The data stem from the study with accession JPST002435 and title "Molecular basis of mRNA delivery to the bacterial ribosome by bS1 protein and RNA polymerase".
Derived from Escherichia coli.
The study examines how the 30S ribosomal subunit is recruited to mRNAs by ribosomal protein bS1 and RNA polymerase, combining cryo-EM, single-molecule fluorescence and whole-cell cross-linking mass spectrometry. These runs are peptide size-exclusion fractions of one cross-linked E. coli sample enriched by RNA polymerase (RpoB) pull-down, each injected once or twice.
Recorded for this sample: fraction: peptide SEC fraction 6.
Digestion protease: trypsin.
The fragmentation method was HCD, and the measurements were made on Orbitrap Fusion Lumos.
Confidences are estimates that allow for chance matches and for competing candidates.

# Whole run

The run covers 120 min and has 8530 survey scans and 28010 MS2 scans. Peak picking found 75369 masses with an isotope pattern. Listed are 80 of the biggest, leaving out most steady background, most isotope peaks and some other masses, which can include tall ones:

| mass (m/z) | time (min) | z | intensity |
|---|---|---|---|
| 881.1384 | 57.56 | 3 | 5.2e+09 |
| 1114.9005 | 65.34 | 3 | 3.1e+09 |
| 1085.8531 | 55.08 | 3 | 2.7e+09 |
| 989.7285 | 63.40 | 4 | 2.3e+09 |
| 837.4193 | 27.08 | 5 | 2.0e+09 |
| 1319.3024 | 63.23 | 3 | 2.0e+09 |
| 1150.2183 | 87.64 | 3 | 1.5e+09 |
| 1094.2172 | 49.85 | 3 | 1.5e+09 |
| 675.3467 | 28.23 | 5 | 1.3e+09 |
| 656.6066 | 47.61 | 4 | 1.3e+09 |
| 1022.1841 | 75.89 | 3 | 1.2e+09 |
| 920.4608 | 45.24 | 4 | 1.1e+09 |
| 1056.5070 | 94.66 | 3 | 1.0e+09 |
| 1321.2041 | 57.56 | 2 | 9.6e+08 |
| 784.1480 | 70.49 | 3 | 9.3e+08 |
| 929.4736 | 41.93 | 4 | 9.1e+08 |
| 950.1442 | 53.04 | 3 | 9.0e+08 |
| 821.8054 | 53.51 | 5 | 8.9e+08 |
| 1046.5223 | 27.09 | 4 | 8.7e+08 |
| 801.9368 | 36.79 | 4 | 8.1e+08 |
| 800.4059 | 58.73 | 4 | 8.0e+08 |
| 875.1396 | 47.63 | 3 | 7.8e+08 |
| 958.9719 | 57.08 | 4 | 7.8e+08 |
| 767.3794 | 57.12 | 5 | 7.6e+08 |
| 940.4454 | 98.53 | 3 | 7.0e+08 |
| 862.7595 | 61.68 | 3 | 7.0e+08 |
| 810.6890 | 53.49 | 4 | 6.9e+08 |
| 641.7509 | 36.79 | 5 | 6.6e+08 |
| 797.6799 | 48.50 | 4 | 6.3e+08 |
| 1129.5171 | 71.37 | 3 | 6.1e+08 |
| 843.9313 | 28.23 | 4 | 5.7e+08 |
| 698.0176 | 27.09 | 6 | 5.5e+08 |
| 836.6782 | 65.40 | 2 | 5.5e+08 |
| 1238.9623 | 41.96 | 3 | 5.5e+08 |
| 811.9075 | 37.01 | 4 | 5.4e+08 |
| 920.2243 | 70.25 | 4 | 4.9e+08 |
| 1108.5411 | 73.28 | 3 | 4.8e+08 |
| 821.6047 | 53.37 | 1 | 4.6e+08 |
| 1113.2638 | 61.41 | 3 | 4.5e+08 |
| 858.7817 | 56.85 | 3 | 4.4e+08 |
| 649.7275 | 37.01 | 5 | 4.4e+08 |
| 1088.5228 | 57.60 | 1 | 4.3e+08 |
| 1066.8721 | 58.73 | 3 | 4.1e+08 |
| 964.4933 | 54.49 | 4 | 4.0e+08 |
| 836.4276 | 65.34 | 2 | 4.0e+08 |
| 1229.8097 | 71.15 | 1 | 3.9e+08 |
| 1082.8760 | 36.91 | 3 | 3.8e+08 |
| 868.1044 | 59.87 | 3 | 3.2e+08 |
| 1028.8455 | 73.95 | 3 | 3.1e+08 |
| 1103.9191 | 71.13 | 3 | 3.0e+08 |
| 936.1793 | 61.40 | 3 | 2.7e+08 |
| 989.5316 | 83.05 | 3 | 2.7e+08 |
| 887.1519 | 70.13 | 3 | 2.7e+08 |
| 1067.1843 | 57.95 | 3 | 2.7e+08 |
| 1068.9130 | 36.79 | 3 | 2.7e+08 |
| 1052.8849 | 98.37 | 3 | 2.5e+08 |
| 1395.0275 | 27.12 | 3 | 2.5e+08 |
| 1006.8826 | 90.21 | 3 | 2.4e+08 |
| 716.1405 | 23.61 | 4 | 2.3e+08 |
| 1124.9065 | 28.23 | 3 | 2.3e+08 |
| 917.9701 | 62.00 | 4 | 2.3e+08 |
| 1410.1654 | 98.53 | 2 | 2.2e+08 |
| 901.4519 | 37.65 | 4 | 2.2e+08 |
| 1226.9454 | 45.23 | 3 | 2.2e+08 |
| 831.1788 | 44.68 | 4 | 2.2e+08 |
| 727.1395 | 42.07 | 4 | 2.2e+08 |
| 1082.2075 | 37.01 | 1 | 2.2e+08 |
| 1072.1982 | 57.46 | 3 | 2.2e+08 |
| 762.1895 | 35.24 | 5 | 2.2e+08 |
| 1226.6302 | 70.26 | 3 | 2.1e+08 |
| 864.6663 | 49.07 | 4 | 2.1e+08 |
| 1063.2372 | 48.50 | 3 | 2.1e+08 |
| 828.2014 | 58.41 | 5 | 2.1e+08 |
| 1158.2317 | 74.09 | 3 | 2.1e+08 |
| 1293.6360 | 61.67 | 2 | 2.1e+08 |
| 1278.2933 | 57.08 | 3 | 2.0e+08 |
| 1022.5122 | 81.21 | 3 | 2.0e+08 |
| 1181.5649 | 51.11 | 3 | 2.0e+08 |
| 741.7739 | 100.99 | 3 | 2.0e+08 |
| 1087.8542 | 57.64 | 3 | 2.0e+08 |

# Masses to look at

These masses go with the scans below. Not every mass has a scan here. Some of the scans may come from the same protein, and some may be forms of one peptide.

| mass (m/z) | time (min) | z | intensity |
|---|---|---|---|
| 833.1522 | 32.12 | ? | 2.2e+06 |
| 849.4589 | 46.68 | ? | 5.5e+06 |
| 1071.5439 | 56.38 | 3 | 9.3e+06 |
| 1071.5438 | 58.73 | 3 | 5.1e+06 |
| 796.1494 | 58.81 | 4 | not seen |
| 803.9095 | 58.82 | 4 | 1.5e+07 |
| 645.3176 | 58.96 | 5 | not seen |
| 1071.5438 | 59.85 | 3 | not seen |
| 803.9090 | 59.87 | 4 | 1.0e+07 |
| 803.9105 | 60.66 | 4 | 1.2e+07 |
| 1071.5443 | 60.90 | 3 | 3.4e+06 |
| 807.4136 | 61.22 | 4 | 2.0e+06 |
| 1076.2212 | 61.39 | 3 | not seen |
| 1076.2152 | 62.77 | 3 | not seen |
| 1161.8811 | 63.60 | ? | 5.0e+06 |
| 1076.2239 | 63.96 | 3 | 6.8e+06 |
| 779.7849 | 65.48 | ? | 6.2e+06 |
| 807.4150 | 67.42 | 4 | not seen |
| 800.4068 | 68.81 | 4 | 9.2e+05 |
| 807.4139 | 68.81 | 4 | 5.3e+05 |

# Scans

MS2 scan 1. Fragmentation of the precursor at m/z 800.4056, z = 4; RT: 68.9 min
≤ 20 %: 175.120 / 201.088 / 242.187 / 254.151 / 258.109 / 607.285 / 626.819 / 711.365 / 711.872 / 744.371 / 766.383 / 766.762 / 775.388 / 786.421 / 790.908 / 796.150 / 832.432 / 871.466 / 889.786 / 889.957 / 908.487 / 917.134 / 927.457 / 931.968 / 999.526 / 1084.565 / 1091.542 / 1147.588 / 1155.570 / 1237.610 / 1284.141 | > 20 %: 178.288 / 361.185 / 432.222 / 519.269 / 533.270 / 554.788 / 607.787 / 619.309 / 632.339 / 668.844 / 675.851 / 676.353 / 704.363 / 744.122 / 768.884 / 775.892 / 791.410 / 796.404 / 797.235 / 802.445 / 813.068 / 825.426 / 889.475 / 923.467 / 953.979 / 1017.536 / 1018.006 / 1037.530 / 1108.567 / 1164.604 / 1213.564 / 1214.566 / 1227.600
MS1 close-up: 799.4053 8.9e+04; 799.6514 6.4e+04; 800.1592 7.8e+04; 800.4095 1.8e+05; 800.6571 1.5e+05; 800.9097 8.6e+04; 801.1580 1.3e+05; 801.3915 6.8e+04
ID: KHEIISEAEAEVAEIQEQFQSGLVTAGER - very high
From: DNA-directed RNA polymerase subunit beta' (rpoC, P0A8T8)
Peak identities:
y5: 533.270
y9: 889.475
y6: 632.339
b12++: 668.844
b11++: 619.309
y8: 802.445
b14++: 768.884
y10: 1017.536
b18++: 1018.006
b13++: 704.363
y3: 361.185
b15++: 825.426
b10++: 554.788
b22++: 1227.600
y4: 432.222
b9++: 519.269
y11: 1164.604
b10: 1108.567
b17++: 953.979
y14++ isotope: 775.892
b9: 1037.530
precursor-NH3++++ isotope: 796.404
int(EA): 201.088
b23++: 1284.141
b20++: 1155.570
b8: 908.487
b19++: 1091.542
precursor-NH3++++: 796.150
b11: 1237.610
y10-H2O: 999.526
y14-H2O++: 766.383
y14++: 775.388
y9-H2O: 871.466
int(QE): 258.109
y17++: 931.968
y1: 175.120
y11-NH3: 1147.588

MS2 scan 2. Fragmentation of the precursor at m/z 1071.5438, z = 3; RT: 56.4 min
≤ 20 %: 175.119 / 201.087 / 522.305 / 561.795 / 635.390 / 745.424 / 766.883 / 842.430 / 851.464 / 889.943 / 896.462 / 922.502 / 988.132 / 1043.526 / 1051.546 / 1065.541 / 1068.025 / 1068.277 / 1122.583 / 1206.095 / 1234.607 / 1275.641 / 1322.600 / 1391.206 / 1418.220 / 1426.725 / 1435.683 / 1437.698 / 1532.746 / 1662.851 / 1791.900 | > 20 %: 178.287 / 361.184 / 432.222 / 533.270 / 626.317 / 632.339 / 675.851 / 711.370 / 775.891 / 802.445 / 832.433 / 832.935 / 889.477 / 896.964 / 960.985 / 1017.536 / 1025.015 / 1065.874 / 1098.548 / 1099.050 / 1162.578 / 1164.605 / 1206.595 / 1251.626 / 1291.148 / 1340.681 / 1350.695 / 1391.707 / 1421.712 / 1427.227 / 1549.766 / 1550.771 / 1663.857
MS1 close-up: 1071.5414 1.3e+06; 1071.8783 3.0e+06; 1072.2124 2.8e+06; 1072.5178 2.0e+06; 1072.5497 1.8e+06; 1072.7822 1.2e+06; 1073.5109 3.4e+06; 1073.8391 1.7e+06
Relative to scan 1, the neutral mass is about 14.02 Da heavier. Recurring here: that scan's y3, y4, y5, y6, y8, y9, y10 and y11. Shifted by that mass, divided by the ion's charge: that scan's b8 to 922.502, b9 to 1051.546, b10 to 1122.583, b10++ to 561.795, b11 to 1251.626.
ID: KHE[Methyl]IISEAEAEVAEIQEQFQSGLVTAGER - moderate; alternatively K[Methyl]HEIISEAEAEVAEIQEQFQSGLVTAGER - very low
Positional isomers that this scan does not fully resolve.
From: DNA-directed RNA polymerase subunit beta' (rpoC, P0A8T8)
Peak identities for the first candidate:
y5: 533.270
y9: 889.477
y11: 1164.605
y10: 1017.536
b14: 1550.771
y8: 802.445
b14++: 775.891
y6: 632.339
y3: 361.184
b24++: 1340.681
y14: 1549.766
b19++ isotope: 1099.050
b26++ isotope: 1427.227
b21++ isotope: 1206.595
b11++: 626.317
b18++: 1025.015
b15++ isotope: 832.935
b17++: 960.985
y4: 432.222
precursor-NH3+++: 1065.874
b15: 1663.857
b20++: 1162.578
b13++: 711.370
b11: 1251.626
b23++: 1291.148
b12++: 675.851
b19++: 1098.548
b15++: 832.433
b12: 1350.695
b16++ isotope: 896.964
b25++ isotope: 1391.707
b16++: 896.462
b21++: 1206.095
y1: 175.119
b9: 1051.546
b26++: 1426.725
b5: 635.390
y7: 745.424
y15: 1662.851
b22++: 1234.607
b10: 1122.583
b10++: 561.795
b4: 522.305
int(EA): 201.087
b14-H2O++: 766.883
precursor-H2O+++: 1065.541
b8: 922.502
b26-NH3++: 1418.220
y12-NH3: 1275.641
b7: 851.464
b25++: 1391.206

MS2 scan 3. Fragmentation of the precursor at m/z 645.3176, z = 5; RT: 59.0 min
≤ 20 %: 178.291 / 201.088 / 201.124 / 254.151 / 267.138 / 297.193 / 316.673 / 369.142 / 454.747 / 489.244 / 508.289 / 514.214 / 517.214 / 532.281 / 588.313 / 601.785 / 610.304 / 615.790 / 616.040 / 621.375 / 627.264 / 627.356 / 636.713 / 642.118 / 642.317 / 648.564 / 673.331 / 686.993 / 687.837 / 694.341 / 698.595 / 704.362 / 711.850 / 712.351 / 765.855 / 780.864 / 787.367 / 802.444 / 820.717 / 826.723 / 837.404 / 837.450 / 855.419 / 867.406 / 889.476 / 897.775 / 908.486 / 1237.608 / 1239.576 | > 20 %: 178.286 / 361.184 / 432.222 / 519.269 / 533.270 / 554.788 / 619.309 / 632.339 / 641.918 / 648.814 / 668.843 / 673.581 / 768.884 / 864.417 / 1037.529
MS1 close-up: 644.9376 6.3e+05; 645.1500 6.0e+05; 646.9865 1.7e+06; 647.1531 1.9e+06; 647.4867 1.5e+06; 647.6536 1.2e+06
Relative to scan 1, the neutral mass is about 23.96 Da heavier. Shared peaks include that scan's b13++, b14++, y3, y4, y5, y6, y8 and y9. Moved by the same mass, divided by the ion's charge: that scan's b22++ to 1239.576, y14++ to 787.367.
ID: KHEIISEAEAEVAEIQEQFQSGLVTAGER and an aluminium ion in place of three protons (+23.958 Da), position not fixed by the fragments - high
From: DNA-directed RNA polymerase subunit beta' (rpoC, P0A8T8)
Peak identities:
y5: 533.270
y6: 632.339
b11++: 619.309
y4: 432.222
y3: 361.184
b14++: 768.884
b12++: 668.843
b23+++: 864.417
b10++: 554.788
precursor-NH3^5: 641.918
b9++: 519.269
b9: 1037.529
y6++: 316.673
b13++: 704.362
precursor-NH3^5 isotope: 642.118
b5: 621.375
int(EA): 201.088
b22++: 1239.576
y9: 889.476
int(IS): 201.124
y5++: 267.138
y8: 802.444
b7: 837.450
b8: 908.486
y14++: 787.367
b8++: 454.747
b22+++: 826.723
b11: 1237.608
precursor-NH3^5 2nd isotope: 642.317
b18+++: 686.993
b11-H2O++: 610.304
b4: 508.289

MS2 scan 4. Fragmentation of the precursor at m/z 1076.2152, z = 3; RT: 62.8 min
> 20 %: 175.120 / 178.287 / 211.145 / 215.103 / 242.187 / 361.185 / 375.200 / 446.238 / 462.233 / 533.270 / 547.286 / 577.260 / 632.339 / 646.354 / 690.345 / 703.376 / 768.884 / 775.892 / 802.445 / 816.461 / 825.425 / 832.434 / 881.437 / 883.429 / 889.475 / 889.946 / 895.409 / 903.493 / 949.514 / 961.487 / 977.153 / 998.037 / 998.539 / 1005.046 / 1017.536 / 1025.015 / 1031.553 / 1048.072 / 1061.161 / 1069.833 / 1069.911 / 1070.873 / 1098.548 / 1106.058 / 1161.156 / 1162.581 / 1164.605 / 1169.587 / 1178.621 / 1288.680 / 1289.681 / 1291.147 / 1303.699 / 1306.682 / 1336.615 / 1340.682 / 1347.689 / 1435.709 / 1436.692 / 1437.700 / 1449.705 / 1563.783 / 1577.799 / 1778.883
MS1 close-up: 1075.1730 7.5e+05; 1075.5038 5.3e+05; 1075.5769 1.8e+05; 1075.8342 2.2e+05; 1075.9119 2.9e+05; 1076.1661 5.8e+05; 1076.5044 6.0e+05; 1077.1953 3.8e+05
ID: KHEIISEAEAEVAE[Methyl]IQEQFQSGLVTAGE[Methyl]R - very low; alternatively KHEIISEAEAE[Methyl]VAEIQEQFQSGLVTAGE[Methyl]R - very low; alternatively KHE[Methyl]IISEAEAEVAEIQEQFQSGLVTAGE[Methyl]R - very low; alternatively KHEIISE[Methyl]AEAEVAEIQEQFQSGLVTAGE[Methyl]R - very low
Positional isomers that this scan does not fully resolve.
From: DNA-directed RNA polymerase subunit beta' (rpoC, P0A8T8), if the peptide is right
Peak identities for the first candidate:
y5: 547.286
y11: 1178.621
y9: 903.493
y10: 1031.553
b24++: 1340.682
y12: 1306.682
y8: 816.461
y3: 375.200
b14++: 775.892
y12-H2O: 1288.680
b15++: 832.434
y1: 175.120
b23++: 1291.147
y6: 646.354
y14: 1563.783
y4: 446.238
b20++: 1162.581
b19++: 1098.548
b18++: 1025.015

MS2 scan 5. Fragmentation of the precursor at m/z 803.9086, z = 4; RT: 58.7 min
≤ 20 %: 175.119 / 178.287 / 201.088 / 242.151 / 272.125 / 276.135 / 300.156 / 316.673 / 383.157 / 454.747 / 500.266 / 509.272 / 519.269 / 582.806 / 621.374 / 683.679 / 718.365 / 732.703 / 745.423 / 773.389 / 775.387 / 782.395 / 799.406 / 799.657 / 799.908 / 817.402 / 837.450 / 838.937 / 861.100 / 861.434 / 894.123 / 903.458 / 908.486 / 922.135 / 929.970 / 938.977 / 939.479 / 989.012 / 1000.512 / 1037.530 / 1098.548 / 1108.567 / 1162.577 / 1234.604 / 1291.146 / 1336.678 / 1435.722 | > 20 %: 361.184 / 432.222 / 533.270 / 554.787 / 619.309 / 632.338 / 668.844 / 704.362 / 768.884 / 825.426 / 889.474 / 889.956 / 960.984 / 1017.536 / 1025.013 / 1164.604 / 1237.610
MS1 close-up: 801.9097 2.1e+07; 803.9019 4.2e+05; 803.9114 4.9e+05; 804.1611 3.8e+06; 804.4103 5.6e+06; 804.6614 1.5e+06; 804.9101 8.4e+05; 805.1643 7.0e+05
Against scan 1, the neutral mass is about 14.01 Da heavier. Recurring here: scan 1's y1, y3, y4, y5, y6, y9, y10 and y11. Moved by the same mass, divided by the ion's charge: scan 1's b17++ to 960.984, b18++ to 1025.013, b19++ to 1098.548, b20++ to 1162.577, b22++ to 1234.604.
ID: KHEIISEAEAEVAEIQE[Methyl]QFQSGLVTAGER - high
From: DNA-directed RNA polymerase subunit beta' (rpoC, P0A8T8)
Peak identities:
y5: 533.270
y9: 889.474
y6: 632.338
b11++: 619.309
b14++: 768.884
b12++: 668.844
y10: 1017.536
b15++: 825.426
b13++: 704.362
y11: 1164.604
b18++: 1025.013
y3: 361.184
y4: 432.222
b10++: 554.787
b11: 1237.610
b17++: 960.984
y7: 745.423
b22++: 1234.604
b23+++ isotope: 861.434
b19++: 1098.548
b9++: 519.269
b23++: 1291.146
y17++ isotope: 939.479
b9: 1037.530
y14++: 782.395
b10: 1108.567
int(EA): 201.088
b20++: 1162.577
precursor-NH3++++ isotope: 799.908
y13: 1435.722
y15++: 838.937
int(QE[Methyl]): 272.125
b20+++: 775.387
precursor-NH3++++: 799.657
b5: 621.374
b12: 1336.678
y17++: 938.977
b23+++: 861.100
int(QF): 276.135
precursor-H2O++++: 799.406
y16++: 903.458
y13++: 718.365
y14-H2O++: 773.389
y11++: 582.806
y1: 175.119
b24+++: 894.123
b8: 908.486
y10++: 509.272
int(IQ): 242.151
y6++: 316.673
b19+++: 732.703
int(AEV): 300.156
b7: 837.450
y10-NH3: 1000.512
y10-H2O++: 500.266
b18+++: 683.679
y17-H2O++: 929.970
b8++: 454.747

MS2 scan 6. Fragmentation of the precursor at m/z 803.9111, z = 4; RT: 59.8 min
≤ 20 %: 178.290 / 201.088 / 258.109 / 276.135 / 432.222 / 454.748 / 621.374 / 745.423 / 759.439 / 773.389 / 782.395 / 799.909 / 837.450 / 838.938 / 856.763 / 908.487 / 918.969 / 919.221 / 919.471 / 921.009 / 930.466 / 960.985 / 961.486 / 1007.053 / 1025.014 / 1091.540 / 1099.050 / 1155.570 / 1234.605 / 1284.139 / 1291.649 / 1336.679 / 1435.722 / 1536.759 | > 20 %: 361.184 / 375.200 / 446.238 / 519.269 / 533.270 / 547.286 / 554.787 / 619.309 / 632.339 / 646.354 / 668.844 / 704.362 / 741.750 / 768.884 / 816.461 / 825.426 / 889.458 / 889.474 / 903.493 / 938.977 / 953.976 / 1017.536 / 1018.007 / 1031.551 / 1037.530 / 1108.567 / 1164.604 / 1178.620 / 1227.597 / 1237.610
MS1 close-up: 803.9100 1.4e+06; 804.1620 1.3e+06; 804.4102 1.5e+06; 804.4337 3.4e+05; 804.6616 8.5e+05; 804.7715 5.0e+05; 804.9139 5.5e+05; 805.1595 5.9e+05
The same precursor as scan 5. A modification may sit on another residue here, which would move the fragments between the two sites. Shared peaks include scan 5's b12++, b13++, b14++, b15++, y13, y14++, y15++ and y17++.
ID: KHEIISEAEAEVAEIQEQFQSGLVTAGE[Methyl]R - high
From: DNA-directed RNA polymerase subunit beta' (rpoC, P0A8T8)
Peak identities:
b14++: 768.884
b11++: 619.309
b12++: 668.844
y5: 547.286
y9: 903.493
y6: 646.354
b13++: 704.362
b15++: 825.426
y8: 816.461
y10: 1031.551
b11: 1237.610
b10++: 554.787
b16++: 889.458
b18++: 1018.007
y3: 375.200
b9++: 519.269
y11: 1178.620
y4: 446.238
y17++: 938.977
b17++: 953.976
b22++: 1227.597
b9: 1037.530
b10: 1108.567
b19++: 1091.540
y7: 759.439
int(EA): 201.088
b5: 621.374
y14++: 782.395
b12: 1336.679
y13: 1435.722
b23++: 1284.139
int(QF): 276.135
b14: 1536.759
y14-H2O++: 773.389
b8: 908.487
y15++: 838.938
b8++: 454.748
b20++: 1155.570
int(QE): 258.109
b7: 837.450
y17-NH3++: 930.466

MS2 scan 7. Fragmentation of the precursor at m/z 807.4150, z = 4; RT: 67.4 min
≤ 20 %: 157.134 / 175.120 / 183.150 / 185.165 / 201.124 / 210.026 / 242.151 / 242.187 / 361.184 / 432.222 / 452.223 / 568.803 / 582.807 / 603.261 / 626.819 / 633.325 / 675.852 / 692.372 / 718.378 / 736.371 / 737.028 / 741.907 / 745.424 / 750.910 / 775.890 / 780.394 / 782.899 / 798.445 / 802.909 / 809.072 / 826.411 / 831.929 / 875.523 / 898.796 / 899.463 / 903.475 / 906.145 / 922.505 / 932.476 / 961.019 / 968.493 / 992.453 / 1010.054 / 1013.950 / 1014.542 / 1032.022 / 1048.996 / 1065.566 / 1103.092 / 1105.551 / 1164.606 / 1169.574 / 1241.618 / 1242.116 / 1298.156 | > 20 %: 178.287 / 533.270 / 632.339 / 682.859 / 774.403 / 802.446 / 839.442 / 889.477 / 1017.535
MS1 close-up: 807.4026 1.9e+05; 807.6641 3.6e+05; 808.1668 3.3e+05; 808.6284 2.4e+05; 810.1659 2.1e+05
ID: KHE[Methyl]IISEAE[Methyl]AEVAEIQEQFQSGLVTAGER - very low; alternatively KHEIISE[Methyl]AE[Methyl]AEVAEIQEQFQSGLVTAGER - very low; alternatively K[Methyl]HEIISEAE[Methyl]AEVAEIQEQFQSGLVTAGER - very low; alternatively KHE[Methyl]IISE[Methyl]AEAEVAEIQEQFQSGLVTAGER - very low
Positional isomers that this scan does not fully resolve.
From: DNA-directed RNA polymerase subunit beta' (rpoC, P0A8T8)
Peak identities for the first candidate:
y9: 889.477
y5: 533.270
y6: 632.339
y8: 802.446
b12++: 682.859
b15++: 839.442
y10: 1017.535
b18++: 1032.022
b13++: 718.378
b22++ isotope: 1242.116
b14++: 782.899
y4: 432.222
y3: 361.184
b11++: 633.325
y11: 1164.606
b10++: 568.803
b19++: 1105.551
y7: 745.424
precursor-H2O++++: 802.909
b16++: 903.475
b25+++: 932.476
b24+++: 898.796
b8: 922.505
b22++: 1241.618
y11++: 582.807
b21+++: 809.072
b23++: 1298.156
int(IQ): 242.151
y15++: 831.929
int(IS): 201.124
b9: 1065.566
y1: 175.120

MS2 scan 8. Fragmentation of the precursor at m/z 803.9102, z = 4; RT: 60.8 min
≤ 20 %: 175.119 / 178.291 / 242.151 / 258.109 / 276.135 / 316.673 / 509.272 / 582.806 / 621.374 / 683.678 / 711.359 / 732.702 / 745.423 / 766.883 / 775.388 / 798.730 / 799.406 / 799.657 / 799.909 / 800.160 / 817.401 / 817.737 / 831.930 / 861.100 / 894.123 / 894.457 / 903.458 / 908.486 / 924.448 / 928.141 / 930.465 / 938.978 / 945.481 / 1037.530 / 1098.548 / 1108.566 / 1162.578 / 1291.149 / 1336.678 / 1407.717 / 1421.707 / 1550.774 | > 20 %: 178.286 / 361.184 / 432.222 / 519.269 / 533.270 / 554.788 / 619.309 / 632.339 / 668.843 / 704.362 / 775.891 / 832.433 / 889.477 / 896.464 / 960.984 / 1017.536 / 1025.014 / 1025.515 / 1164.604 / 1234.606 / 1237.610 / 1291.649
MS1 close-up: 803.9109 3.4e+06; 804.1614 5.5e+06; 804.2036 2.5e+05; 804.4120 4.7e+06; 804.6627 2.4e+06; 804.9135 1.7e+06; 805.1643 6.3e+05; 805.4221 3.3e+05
Same precursor as scan 6. A modification may sit on another residue here, which would move the fragments between the two sites. Shared peaks include scan 6's b10, b10++, b11, b11++, b12, b12++, b13++ and y17++.
ID: KHEIISEAEAEVAE[Methyl]IQEQFQSGLVTAGER - high
From: DNA-directed RNA polymerase subunit beta' (rpoC, P0A8T8)
Peak identities:
y5: 533.270
y9: 889.477
y6: 632.339
b12++: 668.843
b14++: 775.891
b13++: 704.362
b11++: 619.309
y10: 1017.536
b15++: 832.433
b18++ isotope: 1025.515
y3: 361.184
y11: 1164.604
y4: 432.222
b18++: 1025.014
b16++: 896.464
b10++: 554.788
b17++: 960.984
b11: 1237.610
b23++ isotope: 1291.649
b9++: 519.269
b22++: 1234.606
y7: 745.423
y16-H2O++: 894.457
y14++: 775.388
b20++: 1162.578
b19++: 1098.548
y17++: 938.978
y16++: 903.458
b12: 1336.678
y15++: 831.930
int(QF): 276.135
b9: 1037.530
b14-H2O++: 766.883
precursor-NH3++++ 2nd isotope: 800.160
precursor-NH3++++ isotope: 799.909
b23++: 1291.149
b10: 1108.566
int(QE): 258.109
b13: 1407.717
b5: 621.374
b23+++: 861.100
b8: 908.486
y17-NH3++: 930.465
y13: 1421.707
precursor-H2O++++: 799.406
y11++: 582.806
b19+++: 732.702
y6++: 316.673
precursor-NH3++++: 799.657
y10++: 509.272
b14: 1550.774
b24+++: 894.123
y1: 175.119
int(IQ): 242.151
b18+++: 683.678
y13++: 711.359

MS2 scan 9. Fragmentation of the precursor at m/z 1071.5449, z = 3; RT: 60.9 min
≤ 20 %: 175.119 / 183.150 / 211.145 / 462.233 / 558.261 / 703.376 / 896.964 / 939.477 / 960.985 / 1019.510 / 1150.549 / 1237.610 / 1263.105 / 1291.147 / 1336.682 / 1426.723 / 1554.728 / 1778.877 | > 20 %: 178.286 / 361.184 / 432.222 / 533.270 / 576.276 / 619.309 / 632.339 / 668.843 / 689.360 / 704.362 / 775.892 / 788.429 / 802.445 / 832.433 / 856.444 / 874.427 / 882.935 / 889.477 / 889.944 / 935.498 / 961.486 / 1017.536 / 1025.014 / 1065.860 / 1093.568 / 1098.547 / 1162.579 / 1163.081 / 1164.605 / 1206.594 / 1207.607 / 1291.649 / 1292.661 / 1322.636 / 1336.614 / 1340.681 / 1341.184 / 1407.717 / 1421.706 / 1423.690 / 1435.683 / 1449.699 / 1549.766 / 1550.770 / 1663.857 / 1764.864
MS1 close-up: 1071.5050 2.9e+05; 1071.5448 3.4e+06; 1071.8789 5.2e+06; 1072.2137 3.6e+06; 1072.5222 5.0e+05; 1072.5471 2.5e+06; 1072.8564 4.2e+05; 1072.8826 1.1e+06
Same neutral mass as scan 8, in a different charge state and at about the same time. Recurring here: that scan's y3, y4, y5, y6, y9, y10, y11 and y13.
ID: KHEIISEAEAEVAE[Methyl]IQEQFQSGLVTAGER - high
From: DNA-directed RNA polymerase subunit beta' (rpoC, P0A8T8)
Peak identities:
y5: 533.270
y9: 889.477
b24++ isotope: 1341.184
y8: 802.445
y10: 1017.536
y11: 1164.605
b14: 1550.770
y13: 1421.706
b14++: 775.892
y12: 1292.661
b20++ isotope: 1163.081
y14: 1549.766
y6: 632.339
precursor-NH3+++: 1065.860
b23++ isotope: 1291.649
y3: 361.184
b13++: 704.362
b24++: 1340.681
b15++: 832.433
y4: 432.222
b18++: 1025.014
b17++ isotope: 961.486
b19++: 1098.547
b15: 1663.857
b11++: 619.309
b12++: 668.843
b13: 1407.717
b20++: 1162.579
b11: 1237.610
b23++: 1291.147
b12: 1336.682
b17++: 960.985
b9-H2O: 1019.510
y1: 175.119
b26++: 1426.723

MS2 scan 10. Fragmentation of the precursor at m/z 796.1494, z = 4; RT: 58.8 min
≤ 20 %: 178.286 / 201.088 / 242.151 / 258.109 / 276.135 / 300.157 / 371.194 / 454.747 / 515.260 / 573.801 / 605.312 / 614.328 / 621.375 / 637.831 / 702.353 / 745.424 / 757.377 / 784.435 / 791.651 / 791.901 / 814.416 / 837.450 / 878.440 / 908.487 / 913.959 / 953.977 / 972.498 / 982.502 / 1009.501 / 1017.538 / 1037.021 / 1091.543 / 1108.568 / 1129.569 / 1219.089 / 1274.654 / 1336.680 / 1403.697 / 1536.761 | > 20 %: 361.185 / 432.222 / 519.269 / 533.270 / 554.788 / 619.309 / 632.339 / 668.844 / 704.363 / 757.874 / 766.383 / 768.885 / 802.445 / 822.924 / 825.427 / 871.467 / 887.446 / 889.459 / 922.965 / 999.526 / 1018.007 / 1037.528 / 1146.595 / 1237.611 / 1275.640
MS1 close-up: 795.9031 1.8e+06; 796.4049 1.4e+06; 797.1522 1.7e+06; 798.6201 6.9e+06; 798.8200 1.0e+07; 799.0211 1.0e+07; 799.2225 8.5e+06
Compared with scan 1, this peptide measures about 17.02 Da lighter. The peaks in common include scan 1's b17++, b18++, b19++, y3, y4, y5, y6 and y8. Shifted by that mass, divided by the ion's charge: that scan's b22++ to 1219.089.
ID: KHEIISEAEAEVAEIQEQFQ[Ammonia-loss]SGLVTAGER - low; alternatively KHEIISEAEAEVAEIQEQ[Ammonia-loss]FQSGLVTAGER - very low
Positional isomers that this scan does not fully resolve.
From: DNA-directed RNA polymerase subunit beta' (rpoC, P0A8T8), if the peptide is right
Peak identities for the first candidate:
b11++: 619.309
b12++: 668.844
b14++: 768.885
b13++: 704.363
y5: 533.270
b15++: 825.427
b10++: 554.788
y6: 632.339
b11: 1237.611
y9-H2O: 871.467
b9: 1037.528
y8: 802.445
b9++: 519.269
y3: 361.185
y4: 432.222
b18++: 1018.007
y14-H2O++: 757.874
y12: 1275.640
b17++: 953.977
int(EA): 201.088
precursor-NH3++++: 791.901
b10: 1108.568
y8-H2O: 784.435
b5: 621.375
y6-H2O: 614.328
precursor-H2O++++: 791.651
b22++: 1219.089
b12: 1336.680
b8: 908.487
y5-H2O: 515.260
int(QE): 258.109
y11-H2O: 1129.569
int(AEV): 300.157
b7: 837.450
b19++: 1091.543
int(IQ): 242.151
y10-H2O: 982.502
b18-NH3++: 1009.501
int(EIQ): 371.194
b8++: 454.747
y15-H2O++: 814.416
y7: 745.424
b14: 1536.761
int(QF): 276.135

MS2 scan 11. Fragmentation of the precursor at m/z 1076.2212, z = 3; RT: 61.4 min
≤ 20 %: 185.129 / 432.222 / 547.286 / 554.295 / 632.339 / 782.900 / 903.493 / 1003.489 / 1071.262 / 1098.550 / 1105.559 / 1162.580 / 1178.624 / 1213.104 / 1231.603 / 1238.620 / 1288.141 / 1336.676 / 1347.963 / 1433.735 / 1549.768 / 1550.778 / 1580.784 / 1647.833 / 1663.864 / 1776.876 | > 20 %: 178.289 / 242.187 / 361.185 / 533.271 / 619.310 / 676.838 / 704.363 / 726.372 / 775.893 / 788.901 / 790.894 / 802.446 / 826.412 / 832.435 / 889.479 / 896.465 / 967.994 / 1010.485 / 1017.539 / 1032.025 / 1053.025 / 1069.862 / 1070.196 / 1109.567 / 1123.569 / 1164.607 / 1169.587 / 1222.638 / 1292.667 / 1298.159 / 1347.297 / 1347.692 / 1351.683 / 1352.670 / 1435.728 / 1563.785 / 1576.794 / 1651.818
Relative to scan 6, the neutral mass is about 14.03 Da heavier. Recurring here: scan 6's b11++, b12, b13++ and y13. Moved by the same mass, divided by the ion's charge: that scan's b14 to 1550.778, b14++ to 775.893, b15++ to 832.435, b16++ to 896.465.
ID: KHEIISEAEAEVAE[Methyl]IQE[Methyl]QFQSGLVTAGER - high
From: DNA-directed RNA polymerase subunit beta' (rpoC, P0A8T8)
Peak identities:
y5: 533.271
y9: 889.479
y11: 1164.607
b15++: 832.435
b24++: 1347.692
b14++: 775.893
b18++: 1032.025
y13: 1435.728
y10: 1017.539
y12: 1292.667
b20++: 1169.587
y14: 1563.785
b17++: 967.994
y8: 802.446
b23++: 1298.159
b11++: 619.310
b16++: 896.465
b13++: 704.363
y3: 361.185
b21++: 1213.104
b26++: 1433.735
y6: 632.339
b14: 1550.778
b19++: 1105.559
y28++: 1549.768
y4: 432.222
b15: 1663.864
b12: 1336.676

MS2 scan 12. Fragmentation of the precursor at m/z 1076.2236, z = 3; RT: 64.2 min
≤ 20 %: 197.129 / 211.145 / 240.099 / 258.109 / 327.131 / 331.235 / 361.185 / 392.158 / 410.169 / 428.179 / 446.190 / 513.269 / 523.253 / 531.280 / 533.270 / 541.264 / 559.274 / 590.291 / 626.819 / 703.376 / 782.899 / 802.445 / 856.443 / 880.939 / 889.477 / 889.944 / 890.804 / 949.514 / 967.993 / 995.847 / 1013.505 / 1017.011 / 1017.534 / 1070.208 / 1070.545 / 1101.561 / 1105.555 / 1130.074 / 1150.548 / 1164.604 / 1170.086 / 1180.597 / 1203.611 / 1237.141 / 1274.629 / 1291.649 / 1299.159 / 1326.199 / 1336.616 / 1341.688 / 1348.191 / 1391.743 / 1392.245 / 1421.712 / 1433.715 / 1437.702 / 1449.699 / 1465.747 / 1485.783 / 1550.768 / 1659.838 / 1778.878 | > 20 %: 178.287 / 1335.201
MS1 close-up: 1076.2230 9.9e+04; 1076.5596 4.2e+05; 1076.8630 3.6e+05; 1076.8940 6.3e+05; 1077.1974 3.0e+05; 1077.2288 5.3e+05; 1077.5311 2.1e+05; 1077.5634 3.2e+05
ID: unknown

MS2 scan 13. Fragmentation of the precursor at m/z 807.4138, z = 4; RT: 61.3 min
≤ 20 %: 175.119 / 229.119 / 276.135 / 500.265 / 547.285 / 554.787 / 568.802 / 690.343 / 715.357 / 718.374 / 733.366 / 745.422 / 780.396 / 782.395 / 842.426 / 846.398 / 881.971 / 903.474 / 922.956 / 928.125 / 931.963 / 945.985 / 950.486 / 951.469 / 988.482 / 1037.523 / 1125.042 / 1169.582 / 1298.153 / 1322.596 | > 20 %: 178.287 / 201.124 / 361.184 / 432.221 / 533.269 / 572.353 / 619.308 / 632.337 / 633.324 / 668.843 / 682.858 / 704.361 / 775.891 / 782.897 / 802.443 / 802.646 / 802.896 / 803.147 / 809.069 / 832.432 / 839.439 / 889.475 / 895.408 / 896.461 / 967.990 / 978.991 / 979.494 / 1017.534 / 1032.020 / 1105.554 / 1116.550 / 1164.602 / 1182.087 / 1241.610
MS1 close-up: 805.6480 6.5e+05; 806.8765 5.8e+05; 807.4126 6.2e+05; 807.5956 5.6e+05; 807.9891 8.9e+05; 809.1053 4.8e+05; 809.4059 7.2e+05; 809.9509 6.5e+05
The same neutral mass as scan 11, in a different charge state and at about the same time. Shared peaks include that scan's y3, y4, y5, y6, y8, y9, y10 and y11.
ID: KHEIISEAEAEVAE[Methyl]IQE[Methyl]QFQSGLVTAGER - high
From: DNA-directed RNA polymerase subunit beta' (rpoC, P0A8T8)
Peak identities:
y9: 889.475
y5: 533.269
y6: 632.337
y8: 802.443
b14++: 775.891
b11++: 619.308
b12++: 668.843
b13++: 704.361
b18++: 1032.020
y10: 1017.534
b16++: 896.461
b15++: 832.432
y3: 361.184
y11: 1164.602
b22++: 1241.610
y4: 432.221
b17++: 967.990
b19++: 1105.554
int(IS): 201.124
b21+++: 809.069
y17++: 945.985
int(EV): 229.119
b10++: 554.787
b23++: 1298.153
y7: 745.422
y1: 175.119
y14++: 782.395
b9: 1037.523
b20++: 1169.582
int(QF): 276.135
y10-H2O++: 500.265

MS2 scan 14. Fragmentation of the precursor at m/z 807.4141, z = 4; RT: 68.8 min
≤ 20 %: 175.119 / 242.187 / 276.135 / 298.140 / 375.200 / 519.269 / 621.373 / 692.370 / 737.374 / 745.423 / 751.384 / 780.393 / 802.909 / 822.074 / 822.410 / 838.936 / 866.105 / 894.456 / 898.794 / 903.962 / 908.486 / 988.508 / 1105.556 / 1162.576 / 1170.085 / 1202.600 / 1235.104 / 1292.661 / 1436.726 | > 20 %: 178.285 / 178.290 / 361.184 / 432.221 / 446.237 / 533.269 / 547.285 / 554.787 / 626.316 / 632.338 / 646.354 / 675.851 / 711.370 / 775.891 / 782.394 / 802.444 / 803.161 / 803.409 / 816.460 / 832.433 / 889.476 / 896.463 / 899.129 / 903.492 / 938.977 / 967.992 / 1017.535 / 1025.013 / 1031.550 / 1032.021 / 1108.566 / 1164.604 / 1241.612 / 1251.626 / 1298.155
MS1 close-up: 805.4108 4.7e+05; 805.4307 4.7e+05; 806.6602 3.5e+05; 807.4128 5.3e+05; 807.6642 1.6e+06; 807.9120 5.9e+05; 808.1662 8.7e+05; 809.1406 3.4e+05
Same precursor as scan 13, but 8 min later. A modification may sit on another residue here, which would move the fragments between the two sites. Recurring here: that scan's y5, y6, y7, y8, y9, y10, y11 and y14++.
ID: KHEIISEAEAE[Methyl]VAEIQE[Methyl]QFQSGLVTAGER - high
From: DNA-directed RNA polymerase subunit beta' (rpoC, P0A8T8)
Peak identities:
b12++: 675.851
y5: 533.269
y9: 889.476
b11++: 626.316
y6: 632.338
y8: 802.444
b15++: 832.433
b13++: 711.370
b14++: 775.891
b16++: 896.463
y10: 1017.535
y3: 361.184
b18++: 1032.021
y11: 1164.604
y4: 432.221
b11: 1251.626
b10++: 554.787
precursor-NH3++++: 803.161
b10: 1108.566
b24+++ isotope: 899.129
precursor-NH3++++ isotope: 803.409
b23++: 1298.155
b22++: 1241.612
b17++: 967.992
y14++: 782.394
y17++: 938.977
b8-NH3++: 446.237
y15++: 838.936
y7: 745.423
y12: 1292.661
int(QF): 276.135
b9++: 519.269
b19++: 1105.556
precursor-H2O++++: 802.909
y18++: 988.508
b5: 621.373
b24+++: 898.794
b8: 908.486
b19+++: 737.374
y1: 175.119
y16-H2O++: 894.456

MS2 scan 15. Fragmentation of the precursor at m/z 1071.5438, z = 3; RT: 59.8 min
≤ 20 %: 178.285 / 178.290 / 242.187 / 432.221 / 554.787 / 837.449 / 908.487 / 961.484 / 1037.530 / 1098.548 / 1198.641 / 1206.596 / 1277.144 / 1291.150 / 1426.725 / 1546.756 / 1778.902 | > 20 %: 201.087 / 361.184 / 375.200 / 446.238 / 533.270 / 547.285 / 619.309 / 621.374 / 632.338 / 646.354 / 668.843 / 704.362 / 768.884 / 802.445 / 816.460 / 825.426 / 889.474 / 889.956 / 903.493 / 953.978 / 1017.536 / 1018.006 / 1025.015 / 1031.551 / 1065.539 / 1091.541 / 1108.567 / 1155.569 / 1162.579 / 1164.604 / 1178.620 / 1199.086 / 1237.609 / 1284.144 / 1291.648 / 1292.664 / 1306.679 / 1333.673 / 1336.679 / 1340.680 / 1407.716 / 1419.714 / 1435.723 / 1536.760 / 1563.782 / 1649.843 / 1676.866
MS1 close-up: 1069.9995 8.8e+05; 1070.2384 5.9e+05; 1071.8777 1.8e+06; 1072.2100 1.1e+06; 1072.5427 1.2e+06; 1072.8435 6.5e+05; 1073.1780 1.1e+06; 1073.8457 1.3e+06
Same neutral mass as scan 8, at another charge. A modification may sit on another residue here, which would move the fragments between the two sites. The peaks in common include scan 8's b10, b10++, b11, b11++, b12, b12++, b13 and b13++.
ID: KHEIISEAEAEVAEIQEQFQSGLVTAGE[Methyl]R - high
From: DNA-directed RNA polymerase subunit beta' (rpoC, P0A8T8)
Peak identities:
y9: 903.493
y14: 1563.782
b14++: 768.884
y13: 1435.723
y5: 547.285
y11: 1178.620
y10: 1031.551
b24++: 1333.673
y8: 816.460
b15++: 825.426
b13++: 704.362
y3: 375.200
b11++: 619.309
y12: 1306.679
b12++: 668.843
y6: 646.354
b19++: 1091.541
b11: 1237.609
b12: 1336.679
b20++: 1155.569
b14: 1536.760
b18++: 1018.006
b21++: 1199.086
precursor-H2O+++: 1065.539
b15: 1649.843
b17++: 953.978
b23++: 1284.144
y4: 446.238
b10: 1108.567
y15: 1676.866
b13: 1407.716
b26++: 1419.714
int(EA): 201.087
b5: 621.374
b9: 1037.530
b10++: 554.787
b7: 837.449
y14-NH3: 1546.756
b8: 908.487

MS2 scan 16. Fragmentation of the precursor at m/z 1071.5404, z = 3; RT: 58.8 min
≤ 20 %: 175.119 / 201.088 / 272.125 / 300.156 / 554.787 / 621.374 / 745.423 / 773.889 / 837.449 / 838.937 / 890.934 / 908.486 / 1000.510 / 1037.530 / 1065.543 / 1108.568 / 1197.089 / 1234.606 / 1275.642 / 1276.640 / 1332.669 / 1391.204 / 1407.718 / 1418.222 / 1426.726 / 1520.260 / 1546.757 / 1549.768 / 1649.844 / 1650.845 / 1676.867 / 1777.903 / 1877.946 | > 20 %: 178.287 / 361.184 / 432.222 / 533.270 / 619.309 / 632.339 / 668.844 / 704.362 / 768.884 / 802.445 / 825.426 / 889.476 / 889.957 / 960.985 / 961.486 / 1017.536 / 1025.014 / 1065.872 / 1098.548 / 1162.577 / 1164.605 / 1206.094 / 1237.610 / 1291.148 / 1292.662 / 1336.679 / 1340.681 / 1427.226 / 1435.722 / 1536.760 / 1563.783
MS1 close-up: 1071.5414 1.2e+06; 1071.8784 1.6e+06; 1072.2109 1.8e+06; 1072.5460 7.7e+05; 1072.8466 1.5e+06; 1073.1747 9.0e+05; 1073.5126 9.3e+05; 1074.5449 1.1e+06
Same neutral mass as scan 5, at another charge and at about the same time. The peaks in common include scan 5's y5, y6, y7, y9, y10, y11, y13 and y15++.
ID: KHEIISEAEAEVAEIQE[Methyl]QFQSGLVTAGER - high
From: DNA-directed RNA polymerase subunit beta' (rpoC, P0A8T8)
Peak identities:
y5: 533.270
y11: 1164.605
y9: 889.476
y10: 1017.536
y12: 1292.662
y8: 802.445
b14++: 768.884
y3: 361.184
y6: 632.339
y13: 1435.722
y14: 1563.783
b17++ isotope: 961.486
b15++: 825.426
b24++: 1340.681
b26++ isotope: 1427.226
y4: 432.222
b18++: 1025.014
b19++: 1098.548
b13++: 704.362
b11++: 619.309
b17++: 960.985
b20++: 1162.577
b11: 1237.610
b12++: 668.844
b14: 1536.760
b21++: 1206.094
precursor-NH3+++: 1065.872
b12: 1336.679
b23++: 1291.148
b15 isotope: 1650.845
b9: 1037.530
b15: 1649.844
b10: 1108.568
y7: 745.423
b26++: 1426.726
b13: 1407.718
y14-NH3: 1546.757
y1: 175.119
b26-NH3++: 1418.222
y12-NH3 isotope: 1276.640
y10-NH3: 1000.510
b25++: 1391.204
y12-NH3: 1275.642
b5: 621.374
b8: 908.486
y15: 1676.867
b22++: 1234.606
precursor-H2O+++: 1065.543
int(EA): 201.088
b16: 1777.903
b7: 837.449
int(QE[Methyl]): 272.125
b10++: 554.787
y15++: 838.937
b21-H2O++: 1197.089
int(AEV): 300.156

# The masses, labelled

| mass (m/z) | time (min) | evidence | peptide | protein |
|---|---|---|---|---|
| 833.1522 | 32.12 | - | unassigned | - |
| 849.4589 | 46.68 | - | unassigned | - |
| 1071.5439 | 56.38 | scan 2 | KHE[Methyl]IISEAEAEVAEIQEQFQSGLVTAGER (site uncertain) | rpoC |
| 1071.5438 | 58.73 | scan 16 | KHEIISEAEAEVAEIQE[Methyl]QFQSGLVTAGER | rpoC |
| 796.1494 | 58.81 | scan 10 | KHEIISEAEAEVAEIQEQFQ[Ammonia-loss]SGLVTAGER (uncertain) | rpoC, if the peptide is right |
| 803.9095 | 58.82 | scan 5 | KHEIISEAEAEVAEIQE[Methyl]QFQSGLVTAGER | rpoC |
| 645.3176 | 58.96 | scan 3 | KHEIISEAEAEVAEIQEQFQSGLVTAGER with an aluminium ion in place of three protons (+23.958 Da); the site is not settled | rpoC |
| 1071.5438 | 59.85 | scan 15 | KHEIISEAEAEVAEIQEQFQSGLVTAGE[Methyl]R | rpoC |
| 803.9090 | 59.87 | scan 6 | KHEIISEAEAEVAEIQEQFQSGLVTAGE[Methyl]R | rpoC |
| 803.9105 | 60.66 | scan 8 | KHEIISEAEAEVAE[Methyl]IQEQFQSGLVTAGER | rpoC |
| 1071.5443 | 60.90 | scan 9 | KHEIISEAEAEVAE[Methyl]IQEQFQSGLVTAGER | rpoC |
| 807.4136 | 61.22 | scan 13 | KHEIISEAEAEVAE[Methyl]IQE[Methyl]QFQSGLVTAGER | rpoC |
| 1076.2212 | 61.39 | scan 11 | KHEIISEAEAEVAE[Methyl]IQE[Methyl]QFQSGLVTAGER | rpoC |
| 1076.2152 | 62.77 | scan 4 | KHEIISEAEAEVAE[Methyl]IQEQFQSGLVTAGE[Methyl]R (only a guess) | rpoC, if the peptide is right |
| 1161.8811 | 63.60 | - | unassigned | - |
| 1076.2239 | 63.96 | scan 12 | unassigned | - |
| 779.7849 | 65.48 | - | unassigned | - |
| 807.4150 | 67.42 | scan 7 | KHE[Methyl]IISEAE[Methyl]AEVAEIQEQFQSGLVTAGER (site uncertain) | rpoC |
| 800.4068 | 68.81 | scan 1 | KHEIISEAEAEVAEIQEQFQSGLVTAGER | rpoC |
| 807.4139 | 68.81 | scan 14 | KHEIISEAEAE[Methyl]VAEIQE[Methyl]QFQSGLVTAGER | rpoC |